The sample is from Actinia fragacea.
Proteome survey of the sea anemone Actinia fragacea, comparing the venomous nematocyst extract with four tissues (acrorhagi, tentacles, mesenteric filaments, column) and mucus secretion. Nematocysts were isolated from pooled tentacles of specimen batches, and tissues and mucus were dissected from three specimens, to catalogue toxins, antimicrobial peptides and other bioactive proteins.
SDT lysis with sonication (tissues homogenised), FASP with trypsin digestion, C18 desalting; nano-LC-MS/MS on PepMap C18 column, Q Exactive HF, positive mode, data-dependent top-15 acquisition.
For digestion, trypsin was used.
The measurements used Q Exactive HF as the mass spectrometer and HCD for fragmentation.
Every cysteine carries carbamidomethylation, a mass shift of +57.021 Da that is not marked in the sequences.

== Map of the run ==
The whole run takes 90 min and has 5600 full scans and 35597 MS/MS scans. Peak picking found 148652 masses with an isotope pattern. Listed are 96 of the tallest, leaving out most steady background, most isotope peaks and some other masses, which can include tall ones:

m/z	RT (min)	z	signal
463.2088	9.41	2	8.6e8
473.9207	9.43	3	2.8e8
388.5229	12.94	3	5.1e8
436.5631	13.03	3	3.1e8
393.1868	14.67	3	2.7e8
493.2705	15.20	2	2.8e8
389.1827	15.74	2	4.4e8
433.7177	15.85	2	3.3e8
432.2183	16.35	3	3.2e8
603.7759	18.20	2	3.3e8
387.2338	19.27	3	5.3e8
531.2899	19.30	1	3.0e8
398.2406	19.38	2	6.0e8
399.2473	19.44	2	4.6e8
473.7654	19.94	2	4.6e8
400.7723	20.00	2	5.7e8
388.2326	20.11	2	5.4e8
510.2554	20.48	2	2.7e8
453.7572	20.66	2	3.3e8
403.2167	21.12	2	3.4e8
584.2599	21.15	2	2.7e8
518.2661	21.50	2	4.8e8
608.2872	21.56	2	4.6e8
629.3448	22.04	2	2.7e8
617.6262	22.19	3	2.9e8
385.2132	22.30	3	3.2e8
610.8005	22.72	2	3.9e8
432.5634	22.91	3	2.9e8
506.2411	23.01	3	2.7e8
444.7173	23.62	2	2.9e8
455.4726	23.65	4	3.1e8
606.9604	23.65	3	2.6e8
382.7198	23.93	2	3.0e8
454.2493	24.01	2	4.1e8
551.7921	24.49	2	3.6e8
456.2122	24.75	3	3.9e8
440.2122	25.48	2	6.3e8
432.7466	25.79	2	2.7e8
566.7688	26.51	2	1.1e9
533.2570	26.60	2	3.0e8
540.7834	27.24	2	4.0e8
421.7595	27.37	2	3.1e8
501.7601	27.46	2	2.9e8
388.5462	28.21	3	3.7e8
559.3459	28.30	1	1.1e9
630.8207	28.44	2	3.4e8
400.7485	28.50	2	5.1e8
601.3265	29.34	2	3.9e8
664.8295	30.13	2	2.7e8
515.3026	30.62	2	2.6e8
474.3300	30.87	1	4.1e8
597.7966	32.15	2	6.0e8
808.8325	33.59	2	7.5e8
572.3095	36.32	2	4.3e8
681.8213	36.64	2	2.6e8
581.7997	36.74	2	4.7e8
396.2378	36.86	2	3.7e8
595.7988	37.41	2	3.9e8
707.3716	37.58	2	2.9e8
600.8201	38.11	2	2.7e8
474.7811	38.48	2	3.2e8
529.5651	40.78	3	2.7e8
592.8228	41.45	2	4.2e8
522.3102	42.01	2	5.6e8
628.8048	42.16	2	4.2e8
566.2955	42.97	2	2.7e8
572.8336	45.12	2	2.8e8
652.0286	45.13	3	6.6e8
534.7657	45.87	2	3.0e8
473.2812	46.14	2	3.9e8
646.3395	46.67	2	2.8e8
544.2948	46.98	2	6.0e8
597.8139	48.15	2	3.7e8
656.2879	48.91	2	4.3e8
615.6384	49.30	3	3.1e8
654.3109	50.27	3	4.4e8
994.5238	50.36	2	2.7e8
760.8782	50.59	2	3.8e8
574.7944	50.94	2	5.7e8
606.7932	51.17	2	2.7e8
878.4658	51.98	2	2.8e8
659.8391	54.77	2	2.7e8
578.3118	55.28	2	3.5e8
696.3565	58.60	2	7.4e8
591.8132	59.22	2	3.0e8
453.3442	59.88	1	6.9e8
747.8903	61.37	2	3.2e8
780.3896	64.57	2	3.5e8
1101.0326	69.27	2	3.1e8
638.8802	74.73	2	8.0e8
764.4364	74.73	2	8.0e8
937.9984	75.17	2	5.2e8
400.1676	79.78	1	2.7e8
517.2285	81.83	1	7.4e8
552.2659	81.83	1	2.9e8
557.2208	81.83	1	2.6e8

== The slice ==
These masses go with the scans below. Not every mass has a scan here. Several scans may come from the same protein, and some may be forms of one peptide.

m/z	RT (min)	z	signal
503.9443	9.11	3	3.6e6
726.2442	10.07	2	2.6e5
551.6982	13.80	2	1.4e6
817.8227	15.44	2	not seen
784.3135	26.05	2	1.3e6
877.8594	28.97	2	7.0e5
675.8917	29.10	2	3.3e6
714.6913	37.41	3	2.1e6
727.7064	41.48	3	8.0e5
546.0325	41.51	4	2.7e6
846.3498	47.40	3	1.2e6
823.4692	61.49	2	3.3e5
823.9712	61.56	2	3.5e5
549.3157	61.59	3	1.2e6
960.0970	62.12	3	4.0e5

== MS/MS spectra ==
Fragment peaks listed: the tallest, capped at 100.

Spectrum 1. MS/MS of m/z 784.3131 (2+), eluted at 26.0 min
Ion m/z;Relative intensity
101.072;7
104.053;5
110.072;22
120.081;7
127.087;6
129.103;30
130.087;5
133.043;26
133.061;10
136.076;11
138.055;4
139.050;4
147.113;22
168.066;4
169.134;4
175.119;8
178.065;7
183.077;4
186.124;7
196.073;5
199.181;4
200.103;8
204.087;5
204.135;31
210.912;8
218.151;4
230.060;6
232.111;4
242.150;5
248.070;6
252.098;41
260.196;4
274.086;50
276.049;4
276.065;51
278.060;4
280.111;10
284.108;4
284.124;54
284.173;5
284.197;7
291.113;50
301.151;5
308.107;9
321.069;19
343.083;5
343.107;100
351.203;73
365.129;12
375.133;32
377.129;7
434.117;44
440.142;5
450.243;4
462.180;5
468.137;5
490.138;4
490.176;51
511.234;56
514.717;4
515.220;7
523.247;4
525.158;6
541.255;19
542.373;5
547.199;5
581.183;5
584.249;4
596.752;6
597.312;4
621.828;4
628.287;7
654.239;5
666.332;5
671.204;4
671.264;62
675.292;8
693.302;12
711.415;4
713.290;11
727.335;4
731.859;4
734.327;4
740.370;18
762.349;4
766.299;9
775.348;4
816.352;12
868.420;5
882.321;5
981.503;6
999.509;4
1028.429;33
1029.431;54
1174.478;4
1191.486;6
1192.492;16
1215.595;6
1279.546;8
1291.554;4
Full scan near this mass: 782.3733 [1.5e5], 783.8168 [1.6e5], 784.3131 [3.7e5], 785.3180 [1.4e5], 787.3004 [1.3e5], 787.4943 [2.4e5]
Peaks accounted for:
104.053,imm(M)
110.072,imm(H)
129.103,y1-H2O
130.087,y1-NH3
133.043,imm(C(cam))
136.076,imm(Y)
147.113,y1
248.070,a2
276.065,b2
284.173,y2
375.133,b3
514.717,y9++
515.220,y9++ 13C
523.247,y4-H2O
541.255,y4
628.287,y5
816.352,y7
1028.429,y9
1029.431,y9 13C
1191.486,y10
1192.492,y10 13C
ID: DCVYPDGMSPCHK isolated at M+2
Assignment confidence: very likely
Alternative assignments: n/a
From: Neurogenic locus notch homolog protein 1-like isoform X1 (LOC116305499, A0A6P8IW82, Actinia tenebrosa)

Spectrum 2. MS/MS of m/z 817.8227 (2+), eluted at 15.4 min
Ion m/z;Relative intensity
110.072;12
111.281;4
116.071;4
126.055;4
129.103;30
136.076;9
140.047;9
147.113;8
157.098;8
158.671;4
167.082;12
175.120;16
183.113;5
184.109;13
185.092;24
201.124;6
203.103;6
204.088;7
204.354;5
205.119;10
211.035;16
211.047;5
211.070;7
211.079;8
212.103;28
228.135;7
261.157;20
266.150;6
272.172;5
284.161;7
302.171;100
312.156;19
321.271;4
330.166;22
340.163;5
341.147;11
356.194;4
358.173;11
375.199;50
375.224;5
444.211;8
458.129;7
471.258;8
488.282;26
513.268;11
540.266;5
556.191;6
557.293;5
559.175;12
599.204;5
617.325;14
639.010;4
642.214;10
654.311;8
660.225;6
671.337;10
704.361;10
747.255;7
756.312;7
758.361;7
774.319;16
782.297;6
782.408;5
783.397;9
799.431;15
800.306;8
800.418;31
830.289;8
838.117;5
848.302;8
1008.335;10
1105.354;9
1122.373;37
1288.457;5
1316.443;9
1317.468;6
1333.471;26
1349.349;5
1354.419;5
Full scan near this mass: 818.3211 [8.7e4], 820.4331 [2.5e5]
Peaks accounted for:
110.072,imm(H)
205.119,y2
284.161,y3-H2O
302.171,y3
340.163,internal HTT
458.129,b3
513.268,y5
559.175,b4
642.214,b5-H2O
660.225,b5
747.255,b6
830.289,b7-H2O
848.302,b7
1008.335,b8
1105.354,b9-NH3
1122.373,b9
1316.443,b11-NH3
1333.471,b11
ID: CCHTTSTCNPNPSV
Assignment confidence: near certain
Alternative assignments: n/a
From: Neurogenic locus notch homolog protein 1-like isoform X1 (LOC116305499, A0A6P8IW82, Actinia tenebrosa)

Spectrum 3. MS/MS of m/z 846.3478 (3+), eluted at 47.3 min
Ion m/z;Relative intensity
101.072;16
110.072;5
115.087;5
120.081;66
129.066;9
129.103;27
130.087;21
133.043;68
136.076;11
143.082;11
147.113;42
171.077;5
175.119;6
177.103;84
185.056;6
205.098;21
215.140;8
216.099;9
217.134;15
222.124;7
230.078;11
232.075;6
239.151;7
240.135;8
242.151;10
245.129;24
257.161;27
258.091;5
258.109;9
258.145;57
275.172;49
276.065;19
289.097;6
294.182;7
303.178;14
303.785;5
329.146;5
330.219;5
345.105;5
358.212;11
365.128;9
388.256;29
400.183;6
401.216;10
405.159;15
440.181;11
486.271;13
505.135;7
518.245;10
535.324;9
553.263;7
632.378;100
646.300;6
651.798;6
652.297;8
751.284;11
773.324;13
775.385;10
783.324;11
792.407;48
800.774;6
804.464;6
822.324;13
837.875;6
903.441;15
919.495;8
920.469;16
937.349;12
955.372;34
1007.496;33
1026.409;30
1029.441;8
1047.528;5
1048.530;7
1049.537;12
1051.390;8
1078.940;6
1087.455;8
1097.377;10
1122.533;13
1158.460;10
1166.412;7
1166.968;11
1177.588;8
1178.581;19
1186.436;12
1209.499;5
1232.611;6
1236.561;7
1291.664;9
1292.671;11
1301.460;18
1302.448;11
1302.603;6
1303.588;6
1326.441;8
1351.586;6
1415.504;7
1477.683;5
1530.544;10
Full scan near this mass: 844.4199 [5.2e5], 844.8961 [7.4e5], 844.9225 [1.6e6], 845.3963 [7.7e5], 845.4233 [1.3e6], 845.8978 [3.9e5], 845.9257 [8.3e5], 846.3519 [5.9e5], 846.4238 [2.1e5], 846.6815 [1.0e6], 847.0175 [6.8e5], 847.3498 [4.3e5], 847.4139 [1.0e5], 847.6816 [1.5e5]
Peaks accounted for:
101.072,imm(Q)
120.081,imm(F)
129.103,y1-H2O
130.087,y1-NH3
133.043,imm(C(cam))
147.113,y1
177.103,a2
205.098,b2
216.099,internal SQ
217.134,internal PF-CO
230.078,internal DN
232.075,internal AC
242.151,internal IQ
245.129,internal PF
257.161,y2-H2O
258.091,internal CP
258.145,y2-NH3
275.172,y2
276.065,internal CD
289.097,internal QC
345.105,internal DND
358.212,internal PFI
365.128,b3
388.256,y3
405.159,internal CPF
486.271,internal PFIQ
505.135,internal CDND
518.245,internal CPFI
535.324,y4
632.378,y5
775.385,y6-NH3
783.324,b6
792.407,y6
800.774,b14-NH3++
822.324,b7-H2O
903.441,y7-NH3
920.469,y7
937.349,b8-H2O
955.372,b8
1007.496,y8
1026.409,b9
1029.441,y17++
1122.533,y9
1158.460,y19-NH3++
1166.968,y19++
1186.436,b10
1236.561,y10
1301.460,b11
1351.586,y11
1415.504,b12
1530.544,b13
ID: GFCDFRGDACDNDSQCPFIQK
Assignment confidence: near certain
Alternative assignments: n/a
From: Neurogenic locus notch homolog protein 1-like isoform X1 (LOC116305499, A0A6P8IW82, Actinia tenebrosa)

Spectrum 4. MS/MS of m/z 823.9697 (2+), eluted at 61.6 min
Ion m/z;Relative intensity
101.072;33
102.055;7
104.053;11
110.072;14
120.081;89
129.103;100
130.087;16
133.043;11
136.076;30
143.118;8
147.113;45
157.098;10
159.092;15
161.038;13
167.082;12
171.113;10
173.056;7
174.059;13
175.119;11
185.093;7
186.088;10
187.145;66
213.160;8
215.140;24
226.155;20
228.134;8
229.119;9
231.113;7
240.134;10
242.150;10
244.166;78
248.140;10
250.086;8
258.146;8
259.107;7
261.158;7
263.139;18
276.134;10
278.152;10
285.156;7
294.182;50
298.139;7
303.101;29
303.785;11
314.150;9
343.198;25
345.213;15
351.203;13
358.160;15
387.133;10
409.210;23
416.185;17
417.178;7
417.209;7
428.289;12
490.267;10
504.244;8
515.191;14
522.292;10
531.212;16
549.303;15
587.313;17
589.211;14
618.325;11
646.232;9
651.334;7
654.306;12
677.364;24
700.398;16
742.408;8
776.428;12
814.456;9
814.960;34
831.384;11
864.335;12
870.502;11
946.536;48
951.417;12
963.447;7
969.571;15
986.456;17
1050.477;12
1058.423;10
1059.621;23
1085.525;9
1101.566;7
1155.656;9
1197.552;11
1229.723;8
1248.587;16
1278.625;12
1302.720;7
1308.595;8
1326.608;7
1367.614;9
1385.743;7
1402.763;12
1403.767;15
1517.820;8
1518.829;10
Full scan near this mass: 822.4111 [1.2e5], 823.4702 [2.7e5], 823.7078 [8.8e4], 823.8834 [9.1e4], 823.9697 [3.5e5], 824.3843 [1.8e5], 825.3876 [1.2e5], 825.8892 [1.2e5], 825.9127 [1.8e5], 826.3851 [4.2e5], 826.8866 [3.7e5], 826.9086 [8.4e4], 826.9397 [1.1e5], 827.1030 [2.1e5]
Peaks accounted for:
101.072,imm(Q)
120.081,imm(F)
129.103,y1-H2O
130.087,y1-NH3
147.113,y1
226.155,y2-H2O
240.134,internal SGL-H2O
244.166,y2
258.146,internal SGL
285.156,internal VGQ
345.213,y3
417.209,b4
587.313,b6
677.364,y6
700.398,b7
776.428,y7
814.456,precursor-H2O++
814.960,precursor-NH3++
870.502,b9
946.536,y9
969.571,b10
1059.621,y10
1229.723,y12
1385.743,b14-NH3
1402.763,b14
1403.767,b14 13C
1517.820,y15
1518.829,y15 13C
ID: KSNSGLLGLVGQFTPK isolated at M+1
Assignment confidence: near certain
Alternative assignments: n/a
From: Neurogenic locus notch homolog protein 1-like isoform X1 (LOC116305499, A0A6P8IW82, Actinia tenebrosa)

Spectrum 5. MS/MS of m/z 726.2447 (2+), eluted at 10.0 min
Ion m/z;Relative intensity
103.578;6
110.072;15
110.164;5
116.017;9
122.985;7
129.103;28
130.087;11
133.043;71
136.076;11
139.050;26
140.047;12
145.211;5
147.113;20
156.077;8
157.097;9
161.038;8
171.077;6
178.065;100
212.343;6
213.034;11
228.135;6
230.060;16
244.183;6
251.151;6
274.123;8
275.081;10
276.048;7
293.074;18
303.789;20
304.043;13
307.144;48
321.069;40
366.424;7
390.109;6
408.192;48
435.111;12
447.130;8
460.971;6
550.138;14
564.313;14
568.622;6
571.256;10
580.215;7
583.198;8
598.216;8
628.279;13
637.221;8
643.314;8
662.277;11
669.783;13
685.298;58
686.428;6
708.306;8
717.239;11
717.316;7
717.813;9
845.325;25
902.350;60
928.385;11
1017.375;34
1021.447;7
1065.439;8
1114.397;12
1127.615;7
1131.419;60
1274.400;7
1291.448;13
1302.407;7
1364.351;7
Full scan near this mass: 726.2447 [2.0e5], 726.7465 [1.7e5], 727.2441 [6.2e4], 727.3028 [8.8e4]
Peaks accounted for:
129.103,y1-H2O
130.087,y1-NH3
133.043,a1
136.076,imm(Y)
147.113,y1
275.081,internal CN
293.074,a2
307.144,y2
321.069,b2
390.109,internal CND
408.192,y3
435.111,b3
447.130,internal CNDG
550.138,b4
571.256,y4
628.279,y5
637.221,y11-H2O++
685.298,y6
717.239,precursor-H2O++
845.325,y7
902.350,y8
1017.375,y9
1114.397,y10-NH3
1131.419,y10
1291.448,y11
ID: CCNDGCGGYTCK
Assignment confidence: near certain
Alternative assignments: n/a
From: Neurogenic locus notch homolog protein 1-like isoform X1 (LOC116305499, A0A6P8IW82, Actinia tenebrosa)

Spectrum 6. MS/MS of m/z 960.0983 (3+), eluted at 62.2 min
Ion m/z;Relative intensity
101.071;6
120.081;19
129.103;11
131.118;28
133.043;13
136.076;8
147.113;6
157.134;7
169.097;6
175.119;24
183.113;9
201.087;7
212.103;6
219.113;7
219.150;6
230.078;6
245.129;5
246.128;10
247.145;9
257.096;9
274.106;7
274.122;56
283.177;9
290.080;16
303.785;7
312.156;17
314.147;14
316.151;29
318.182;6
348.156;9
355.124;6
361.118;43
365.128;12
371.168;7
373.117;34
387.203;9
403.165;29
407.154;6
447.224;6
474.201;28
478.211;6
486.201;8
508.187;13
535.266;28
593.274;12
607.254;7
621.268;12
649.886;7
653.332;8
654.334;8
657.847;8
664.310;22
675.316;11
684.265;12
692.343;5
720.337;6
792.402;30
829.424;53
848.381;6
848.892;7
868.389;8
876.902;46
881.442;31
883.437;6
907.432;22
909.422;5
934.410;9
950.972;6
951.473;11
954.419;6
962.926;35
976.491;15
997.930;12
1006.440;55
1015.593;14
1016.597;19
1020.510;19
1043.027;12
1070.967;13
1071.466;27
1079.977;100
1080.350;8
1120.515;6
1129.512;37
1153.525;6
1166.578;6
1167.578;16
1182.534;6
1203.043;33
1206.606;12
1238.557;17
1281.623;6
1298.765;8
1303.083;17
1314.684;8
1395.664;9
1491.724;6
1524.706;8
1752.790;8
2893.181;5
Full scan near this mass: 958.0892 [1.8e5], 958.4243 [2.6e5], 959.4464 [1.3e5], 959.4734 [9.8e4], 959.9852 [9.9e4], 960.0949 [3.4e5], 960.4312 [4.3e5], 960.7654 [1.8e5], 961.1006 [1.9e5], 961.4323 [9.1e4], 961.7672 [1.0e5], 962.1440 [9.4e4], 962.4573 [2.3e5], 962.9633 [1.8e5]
Peaks accounted for:
120.081,imm(F)
133.043,imm(C(cam))
175.119,y1
201.087,internal EA
219.113,internal AF
219.150,internal FV-CO
230.078,internal GDG
246.128,a2
247.145,internal FV
274.122,b2
290.080,internal CE
318.182,internal AFV
348.156,internal EAF
361.118,internal CEA
403.165,b3
407.154,internal FSGD
447.224,internal EAFV
474.201,b4
508.187,internal CEAF
535.266,y4
593.274,a5
621.268,b5
664.310,y5
692.343,a6
720.337,b6
792.402,y6
848.381,y14++
868.389,y15-NH3++
876.902,y15++
907.432,y7
934.410,y16++
954.419,precursor-NH3+++
962.926,y17++
997.930,y18-NH3++
1006.440,y18++
1020.510,y8
1070.967,y19-H2O++
1071.466,y19-NH3++
1079.977,y19++
1120.515,y20-H2O++
1129.512,y20++
1167.578,y9
1203.043,y21++
1238.557,y22++
1281.623,y10
1303.083,y23++
1395.664,y11
1524.706,y12
1752.790,y15
ID: LCEAFVFSGDGGNENNFLDKESCIR
Assignment confidence: near certain
Alternative assignments: n/a
From: Neurogenic locus notch homolog protein 1-like isoform X1 (LOC116305499, A0A6P8IW82, Actinia tenebrosa)

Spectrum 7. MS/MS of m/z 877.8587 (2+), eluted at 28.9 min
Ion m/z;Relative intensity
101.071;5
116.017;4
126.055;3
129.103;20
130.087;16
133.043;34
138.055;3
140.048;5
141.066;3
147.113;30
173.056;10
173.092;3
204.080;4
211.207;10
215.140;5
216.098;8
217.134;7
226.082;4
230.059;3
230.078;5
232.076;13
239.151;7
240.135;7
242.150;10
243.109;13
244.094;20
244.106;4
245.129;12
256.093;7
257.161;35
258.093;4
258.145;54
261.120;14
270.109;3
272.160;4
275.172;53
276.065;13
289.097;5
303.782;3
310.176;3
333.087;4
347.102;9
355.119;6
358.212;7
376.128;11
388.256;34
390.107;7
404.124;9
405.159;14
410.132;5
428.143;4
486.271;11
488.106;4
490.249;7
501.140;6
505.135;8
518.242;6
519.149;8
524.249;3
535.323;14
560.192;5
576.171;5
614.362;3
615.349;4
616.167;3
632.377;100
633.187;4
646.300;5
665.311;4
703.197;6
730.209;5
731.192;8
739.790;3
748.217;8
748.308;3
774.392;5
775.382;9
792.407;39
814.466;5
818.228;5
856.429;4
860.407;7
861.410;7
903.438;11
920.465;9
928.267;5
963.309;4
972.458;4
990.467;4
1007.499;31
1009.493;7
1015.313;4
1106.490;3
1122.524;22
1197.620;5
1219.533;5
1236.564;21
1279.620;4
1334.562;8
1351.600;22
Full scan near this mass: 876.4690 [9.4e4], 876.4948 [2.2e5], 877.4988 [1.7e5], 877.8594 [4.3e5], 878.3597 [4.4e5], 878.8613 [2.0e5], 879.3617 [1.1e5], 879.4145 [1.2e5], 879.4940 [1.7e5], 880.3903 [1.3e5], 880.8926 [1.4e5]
Relative to scan 3, the neutral mass is about 782.32 Da lighter. Recurring here: scan 3's y4, y5, y6, y7, y8, y9, y10 and y11. Shifted by that mass: scan 3's b8 to 173.056 (b2 here), b9 to 244.094 (b3 here), b10 to 404.124 (b4 here), b11 to 519.149 (b5 here), b12 to 633.187 (b6 here).
Peaks accounted for:
101.071,imm(Q)
129.103,y1-H2O
130.087,y1-NH3
133.043,imm(C(cam))
147.113,y1
173.056,b2
204.080,internal AC-CO
216.098,a3
217.134,internal PF-CO
226.082,b3-H2O
230.078,internal DN
232.076,internal AC
242.150,internal IQ
244.094,b3
245.129,internal PF
257.161,y2-H2O
258.093,internal CP
258.145,y2-NH3
275.172,y2
276.065,internal CD
289.097,internal QC
347.102,internal DAC
358.212,internal PFI
376.128,a4
388.256,y3
390.107,internal CDN
404.124,b4
405.159,internal CPF
486.271,internal PFIQ
501.140,b5-H2O
505.135,internal CDND
518.242,internal CPFI
519.149,b5
535.323,y4
615.349,y5-NH3
616.167,b6-NH3
632.377,y5
633.187,b6
730.209,b7-H2O
731.192,b7-NH3
748.217,b7
775.382,y6-NH3
792.407,y6
818.228,b8-NH3
903.438,y7-NH3
920.465,y7
963.309,b9
990.467,y8-NH3
1007.499,y8
1122.524,y9
1219.533,y10-NH3
1236.564,y10
1334.562,y11-NH3
1351.600,y11
ID: GDACDNDSQCPFIQK
Assignment confidence: near certain
Alternative assignments: n/a
From: Neurogenic locus notch homolog protein 1-like isoform X1 (LOC116305499, A0A6P8IW82, Actinia tenebrosa)

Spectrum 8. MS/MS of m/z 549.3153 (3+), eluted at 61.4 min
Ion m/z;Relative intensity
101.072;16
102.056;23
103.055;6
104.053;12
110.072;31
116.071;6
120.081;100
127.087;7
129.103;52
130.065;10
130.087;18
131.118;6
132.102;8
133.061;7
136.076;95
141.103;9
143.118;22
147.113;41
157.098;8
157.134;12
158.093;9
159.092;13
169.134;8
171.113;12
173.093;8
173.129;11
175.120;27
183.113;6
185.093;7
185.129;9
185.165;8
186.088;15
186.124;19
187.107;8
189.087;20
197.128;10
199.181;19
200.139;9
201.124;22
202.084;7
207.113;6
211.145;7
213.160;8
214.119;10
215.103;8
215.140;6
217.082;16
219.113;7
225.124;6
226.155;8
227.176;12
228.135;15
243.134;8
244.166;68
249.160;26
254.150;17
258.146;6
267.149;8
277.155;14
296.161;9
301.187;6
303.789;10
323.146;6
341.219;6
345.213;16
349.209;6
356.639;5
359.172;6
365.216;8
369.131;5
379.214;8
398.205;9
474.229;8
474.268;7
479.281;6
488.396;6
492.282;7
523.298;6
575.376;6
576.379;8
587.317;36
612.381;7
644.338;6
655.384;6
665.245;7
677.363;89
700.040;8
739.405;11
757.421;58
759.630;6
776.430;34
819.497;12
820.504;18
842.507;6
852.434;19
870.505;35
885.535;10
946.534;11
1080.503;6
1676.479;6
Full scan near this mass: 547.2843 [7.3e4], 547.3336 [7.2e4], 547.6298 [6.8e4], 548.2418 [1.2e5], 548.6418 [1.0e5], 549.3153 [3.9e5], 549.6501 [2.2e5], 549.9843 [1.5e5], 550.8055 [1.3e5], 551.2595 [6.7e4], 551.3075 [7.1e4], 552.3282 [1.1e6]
Peaks accounted for:
101.072,imm(Q)
120.081,imm(F)
129.103,y1-H2O
130.087,y1-NH3
147.113,y1
226.155,y2-H2O
244.166,y2
258.146,internal SGL
341.219,internal GLLG
345.213,y3
379.214,b8++
474.229,b5
474.268,y4-H2O
492.282,y4
587.317,b6
677.363,y6
739.405,b8-H2O
757.421,b8
776.430,y7
842.507,a9
870.505,b9
946.534,y9
ID: KSNSGLLGLVGQFTPK
Assignment confidence: near certain
Alternative assignments: n/a
From: Neurogenic locus notch homolog protein 1-like isoform X1 (LOC116305499, A0A6P8IW82, Actinia tenebrosa)

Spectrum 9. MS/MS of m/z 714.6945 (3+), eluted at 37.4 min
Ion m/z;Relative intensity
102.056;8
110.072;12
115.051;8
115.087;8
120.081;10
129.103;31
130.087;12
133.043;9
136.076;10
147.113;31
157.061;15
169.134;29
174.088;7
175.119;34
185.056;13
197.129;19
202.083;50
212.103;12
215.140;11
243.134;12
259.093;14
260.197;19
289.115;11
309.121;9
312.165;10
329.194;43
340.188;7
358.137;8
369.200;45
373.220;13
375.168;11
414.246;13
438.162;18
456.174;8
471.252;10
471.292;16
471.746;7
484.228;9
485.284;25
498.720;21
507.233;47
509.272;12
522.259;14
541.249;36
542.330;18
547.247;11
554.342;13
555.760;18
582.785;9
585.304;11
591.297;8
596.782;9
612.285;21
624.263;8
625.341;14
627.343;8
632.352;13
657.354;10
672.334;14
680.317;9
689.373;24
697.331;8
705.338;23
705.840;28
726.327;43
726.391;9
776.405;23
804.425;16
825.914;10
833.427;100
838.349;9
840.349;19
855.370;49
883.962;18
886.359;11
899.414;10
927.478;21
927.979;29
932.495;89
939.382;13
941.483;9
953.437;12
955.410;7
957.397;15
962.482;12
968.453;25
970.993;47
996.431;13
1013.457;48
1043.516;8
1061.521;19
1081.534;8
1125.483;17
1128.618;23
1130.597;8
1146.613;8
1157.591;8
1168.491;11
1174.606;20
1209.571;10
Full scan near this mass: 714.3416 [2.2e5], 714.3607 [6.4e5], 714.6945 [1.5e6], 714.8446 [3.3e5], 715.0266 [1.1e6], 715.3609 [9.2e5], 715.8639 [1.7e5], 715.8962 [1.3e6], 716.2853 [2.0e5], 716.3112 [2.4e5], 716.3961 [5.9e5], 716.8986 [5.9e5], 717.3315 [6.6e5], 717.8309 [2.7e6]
Peaks accounted for:
120.081,imm(F)
133.043,imm(C(cam))
175.119,y1
202.083,internal GSG
312.165,y3-NH3
329.194,y3
414.246,b4
485.284,y5
498.720,b9-NH3++
507.233,b9++
547.247,b10-NH3++
555.760,b10++
596.782,b11-NH3++
625.341,b6
632.352,y6
689.373,y7
776.405,y8
833.427,y9
899.414,b8
932.495,y10
996.431,b9-NH3
1013.457,b9
1128.618,y12
1209.571,b11
ID: IRGSPNCNNPVVGSGFGVPGR isolated at M+1
Assignment confidence: near certain
Alternative assignments: n/a
From: Neurogenic locus notch homolog protein 1-like isoform X1 (LOC116305499, A0A6P8IW82, Actinia tenebrosa)

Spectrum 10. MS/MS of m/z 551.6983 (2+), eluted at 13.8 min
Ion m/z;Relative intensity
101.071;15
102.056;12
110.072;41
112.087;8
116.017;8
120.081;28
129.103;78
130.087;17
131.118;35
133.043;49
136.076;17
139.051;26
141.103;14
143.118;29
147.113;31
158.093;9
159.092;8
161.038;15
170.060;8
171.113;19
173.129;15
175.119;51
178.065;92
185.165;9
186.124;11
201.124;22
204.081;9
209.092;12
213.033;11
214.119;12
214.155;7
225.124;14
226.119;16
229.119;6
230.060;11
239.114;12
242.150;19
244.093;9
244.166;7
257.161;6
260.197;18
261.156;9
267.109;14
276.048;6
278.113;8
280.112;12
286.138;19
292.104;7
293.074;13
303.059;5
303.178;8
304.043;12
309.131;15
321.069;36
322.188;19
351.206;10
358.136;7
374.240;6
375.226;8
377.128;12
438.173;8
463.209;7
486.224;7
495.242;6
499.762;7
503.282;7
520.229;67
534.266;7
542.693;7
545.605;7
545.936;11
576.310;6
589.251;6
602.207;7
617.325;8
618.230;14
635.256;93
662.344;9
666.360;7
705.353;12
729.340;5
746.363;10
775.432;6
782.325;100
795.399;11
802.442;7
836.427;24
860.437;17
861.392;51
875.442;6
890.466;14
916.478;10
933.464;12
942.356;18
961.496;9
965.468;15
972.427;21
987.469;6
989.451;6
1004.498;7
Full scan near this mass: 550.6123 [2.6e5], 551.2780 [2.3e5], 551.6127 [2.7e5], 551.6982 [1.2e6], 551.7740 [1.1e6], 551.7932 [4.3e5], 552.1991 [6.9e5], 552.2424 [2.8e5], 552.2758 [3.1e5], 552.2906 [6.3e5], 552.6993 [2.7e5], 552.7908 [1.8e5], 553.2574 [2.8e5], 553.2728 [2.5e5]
Peaks accounted for:
101.071,imm(Q)
112.087,imm(R-NH3)
120.081,imm(F)
133.043,a1
158.093,y1-NH3
175.119,y1
293.074,a2
303.059,b2-H2O
303.178,y2
321.069,b2
463.209,y3
520.229,y4
542.693,precursor-H2O++
618.230,y5-NH3
635.256,y5
782.325,y6
942.356,y7
ID: CCFN(deam)GCQR
Assignment confidence: near certain
Alternative assignments: n/a
From: Neurogenic locus notch homolog protein 1-like isoform X1 (LOC116305499, A0A6P8IW82, Actinia tenebrosa)

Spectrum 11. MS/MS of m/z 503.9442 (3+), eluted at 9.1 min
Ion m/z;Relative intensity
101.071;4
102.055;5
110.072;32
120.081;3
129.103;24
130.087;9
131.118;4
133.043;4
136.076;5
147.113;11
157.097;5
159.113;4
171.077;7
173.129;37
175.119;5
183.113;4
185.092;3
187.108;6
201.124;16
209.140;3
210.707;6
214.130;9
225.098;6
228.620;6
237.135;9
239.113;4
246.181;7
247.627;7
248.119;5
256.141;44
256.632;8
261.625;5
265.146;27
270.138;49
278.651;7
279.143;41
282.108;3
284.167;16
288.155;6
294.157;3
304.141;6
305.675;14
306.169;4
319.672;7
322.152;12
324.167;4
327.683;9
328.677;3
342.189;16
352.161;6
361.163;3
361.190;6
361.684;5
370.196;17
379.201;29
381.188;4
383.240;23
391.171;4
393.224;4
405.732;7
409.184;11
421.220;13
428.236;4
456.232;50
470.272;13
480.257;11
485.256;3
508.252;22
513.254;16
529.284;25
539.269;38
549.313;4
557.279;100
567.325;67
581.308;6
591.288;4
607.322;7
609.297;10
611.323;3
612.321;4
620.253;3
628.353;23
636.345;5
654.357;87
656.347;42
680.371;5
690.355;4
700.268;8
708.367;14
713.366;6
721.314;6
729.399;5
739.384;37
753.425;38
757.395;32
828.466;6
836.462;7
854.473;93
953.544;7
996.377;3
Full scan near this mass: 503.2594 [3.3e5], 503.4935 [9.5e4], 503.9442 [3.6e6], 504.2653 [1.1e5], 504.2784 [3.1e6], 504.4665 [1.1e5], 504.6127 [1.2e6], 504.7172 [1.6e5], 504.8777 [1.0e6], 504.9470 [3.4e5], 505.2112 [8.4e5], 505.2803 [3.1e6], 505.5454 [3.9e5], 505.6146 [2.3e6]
Peaks accounted for:
101.071,imm(Q)
110.072,imm(H)
129.103,y1-H2O
130.087,y1-NH3
147.113,y1
157.097,internal SP-CO
159.113,internal VS-CO
173.129,internal TV-CO
183.113,internal TV-H2O
185.092,internal SP
187.108,internal VS
201.124,internal TV
209.140,internal HV-CO
214.130,b2
225.098,internal SH
228.620,b4++
237.135,internal HV
246.181,y2
270.138,b5-H2O++
279.143,b5++
284.167,y5++
288.155,internal TVS
304.141,internal PSH-H2O
319.672,b6-H2O++
322.152,internal PSH
324.167,internal SHV
327.683,y6++
328.677,b6++
342.189,b3
370.196,b7-H2O++
379.201,b7++
383.240,y3
409.184,internal SPSH
421.220,internal PSHV
428.236,a4
456.232,b4
470.272,y4
529.284,a5
539.269,b5-H2O
549.313,y5-H2O
557.279,b5
567.325,y5
628.353,a6
636.345,y6-H2O
654.357,y6
656.347,b6
729.399,a7
739.384,b7-H2O
753.425,y7
757.395,b7
836.462,y8-H2O
854.473,y8
953.544,y9
ID: RGQNTVTVSPSHVK
Assignment confidence: near certain
Alternative assignments: n/a
From: Neurogenic locus notch homolog protein 1-like isoform X1 (LOC116305499, A0A6P8IW82, Actinia tenebrosa)

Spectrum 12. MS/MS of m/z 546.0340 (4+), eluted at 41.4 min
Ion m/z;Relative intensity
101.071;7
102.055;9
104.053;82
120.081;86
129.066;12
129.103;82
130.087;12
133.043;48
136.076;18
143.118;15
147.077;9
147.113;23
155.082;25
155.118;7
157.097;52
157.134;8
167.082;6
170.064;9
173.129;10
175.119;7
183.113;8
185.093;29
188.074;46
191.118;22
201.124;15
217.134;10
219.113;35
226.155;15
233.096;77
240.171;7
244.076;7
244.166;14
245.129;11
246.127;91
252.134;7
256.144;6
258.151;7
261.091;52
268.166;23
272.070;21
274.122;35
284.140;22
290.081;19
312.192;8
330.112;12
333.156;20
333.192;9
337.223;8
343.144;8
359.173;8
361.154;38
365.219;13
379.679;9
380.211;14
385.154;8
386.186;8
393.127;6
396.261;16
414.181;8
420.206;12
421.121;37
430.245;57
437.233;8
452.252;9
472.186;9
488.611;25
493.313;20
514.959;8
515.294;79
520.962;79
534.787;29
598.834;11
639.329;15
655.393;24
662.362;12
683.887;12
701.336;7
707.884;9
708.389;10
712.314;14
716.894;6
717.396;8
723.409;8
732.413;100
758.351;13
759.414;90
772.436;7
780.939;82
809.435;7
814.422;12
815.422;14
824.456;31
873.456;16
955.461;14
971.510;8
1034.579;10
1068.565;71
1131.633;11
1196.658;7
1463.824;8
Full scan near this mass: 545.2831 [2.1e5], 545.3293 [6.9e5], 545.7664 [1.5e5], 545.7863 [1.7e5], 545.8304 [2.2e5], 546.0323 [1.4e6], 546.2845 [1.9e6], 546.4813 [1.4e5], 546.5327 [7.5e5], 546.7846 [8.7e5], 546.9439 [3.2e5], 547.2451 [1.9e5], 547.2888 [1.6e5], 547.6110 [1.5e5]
Peaks accounted for:
102.055,imm(E)
104.053,imm(M)
129.103,y1-H2O
130.087,y1-NH3
133.043,imm(C(cam))
147.113,y1
233.096,a2
252.134,internal PPG
261.091,b2
268.166,internal PGI
333.192,y2
343.144,internal CLS-H2O
361.154,internal CLS
365.219,internal PPGI
386.186,internal CPK
393.127,a3
396.261,internal PGIK
414.181,internal PGVC
421.121,b3
430.245,y3
488.611,y13+++
493.313,internal PPGIK
520.962,y14+++
534.787,y9++
598.834,y10++
639.329,internal PGVCPK
655.393,y5
683.887,y12++
732.413,y13++
780.939,y14++
815.422,y6
824.456,y15++
971.510,y8
1068.565,y9
1196.658,y10
1463.824,y13
ID: MECLSPPGIKPGVCPKPWK
Assignment confidence: near certain
Alternative assignments: n/a
From: Neurogenic locus notch homolog protein 1-like isoform X1 (LOC116305499, A0A6P8IW82, Actinia tenebrosa)

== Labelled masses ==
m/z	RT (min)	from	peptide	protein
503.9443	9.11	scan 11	RGQNTVTVSPSHVK	Neurogenic locus notch homolog protein 1-like isoform X1 (A0A6P8IW82)
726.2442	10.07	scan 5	CCNDGCGGYTCK	Neurogenic locus notch homolog protein 1-like isoform X1 (A0A6P8IW82)
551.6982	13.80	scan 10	CCFN(deam)GCQR	Neurogenic locus notch homolog protein 1-like isoform X1 (A0A6P8IW82)
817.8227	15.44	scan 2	CCHTTSTCNPNPSV	Neurogenic locus notch homolog protein 1-like isoform X1 (A0A6P8IW82)
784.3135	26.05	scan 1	DCVYPDGMSPCHK isolated at M+2	Neurogenic locus notch homolog protein 1-like isoform X1 (A0A6P8IW82)
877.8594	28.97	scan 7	GDACDNDSQCPFIQK	Neurogenic locus notch homolog protein 1-like isoform X1 (A0A6P8IW82)
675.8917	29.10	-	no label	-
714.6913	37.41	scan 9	IRGSPNCNNPVVGSGFGVPGR isolated at M+1	Neurogenic locus notch homolog protein 1-like isoform X1 (A0A6P8IW82)
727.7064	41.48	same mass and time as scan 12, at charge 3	MECLSPPGIKPGVCPKPWK	Neurogenic locus notch homolog protein 1-like isoform X1 (A0A6P8IW82)
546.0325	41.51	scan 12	MECLSPPGIKPGVCPKPWK	Neurogenic locus notch homolog protein 1-like isoform X1 (A0A6P8IW82)
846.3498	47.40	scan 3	GFCDFRGDACDNDSQCPFIQK	Neurogenic locus notch homolog protein 1-like isoform X1 (A0A6P8IW82)
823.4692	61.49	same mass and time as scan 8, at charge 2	KSNSGLLGLVGQFTPK	Neurogenic locus notch homolog protein 1-like isoform X1 (A0A6P8IW82)
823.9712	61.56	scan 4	KSNSGLLGLVGQFTPK isolated at M+1	Neurogenic locus notch homolog protein 1-like isoform X1 (A0A6P8IW82)
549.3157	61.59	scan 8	KSNSGLLGLVGQFTPK	Neurogenic locus notch homolog protein 1-like isoform X1 (A0A6P8IW82)
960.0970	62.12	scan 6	LCEAFVFSGDGGNENNFLDKESCIR	Neurogenic locus notch homolog protein 1-like isoform X1 (A0A6P8IW82)

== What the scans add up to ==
- Scans 1, 2, 3, 4, 5, 6, 7, 8, 9, 10, 11 and 12: 11 peptides of Neurogenic locus notch homolog protein 1-like isoform X1 (LOC116305499, A0A6P8IW82, Actinia tenebrosa). These scans cover residues 56-67, 112-125, 209-222, 340-364, 702-720, 903-923, 932-944, 947-962, 996-1016 and 1048-1055 of its 2347 residues.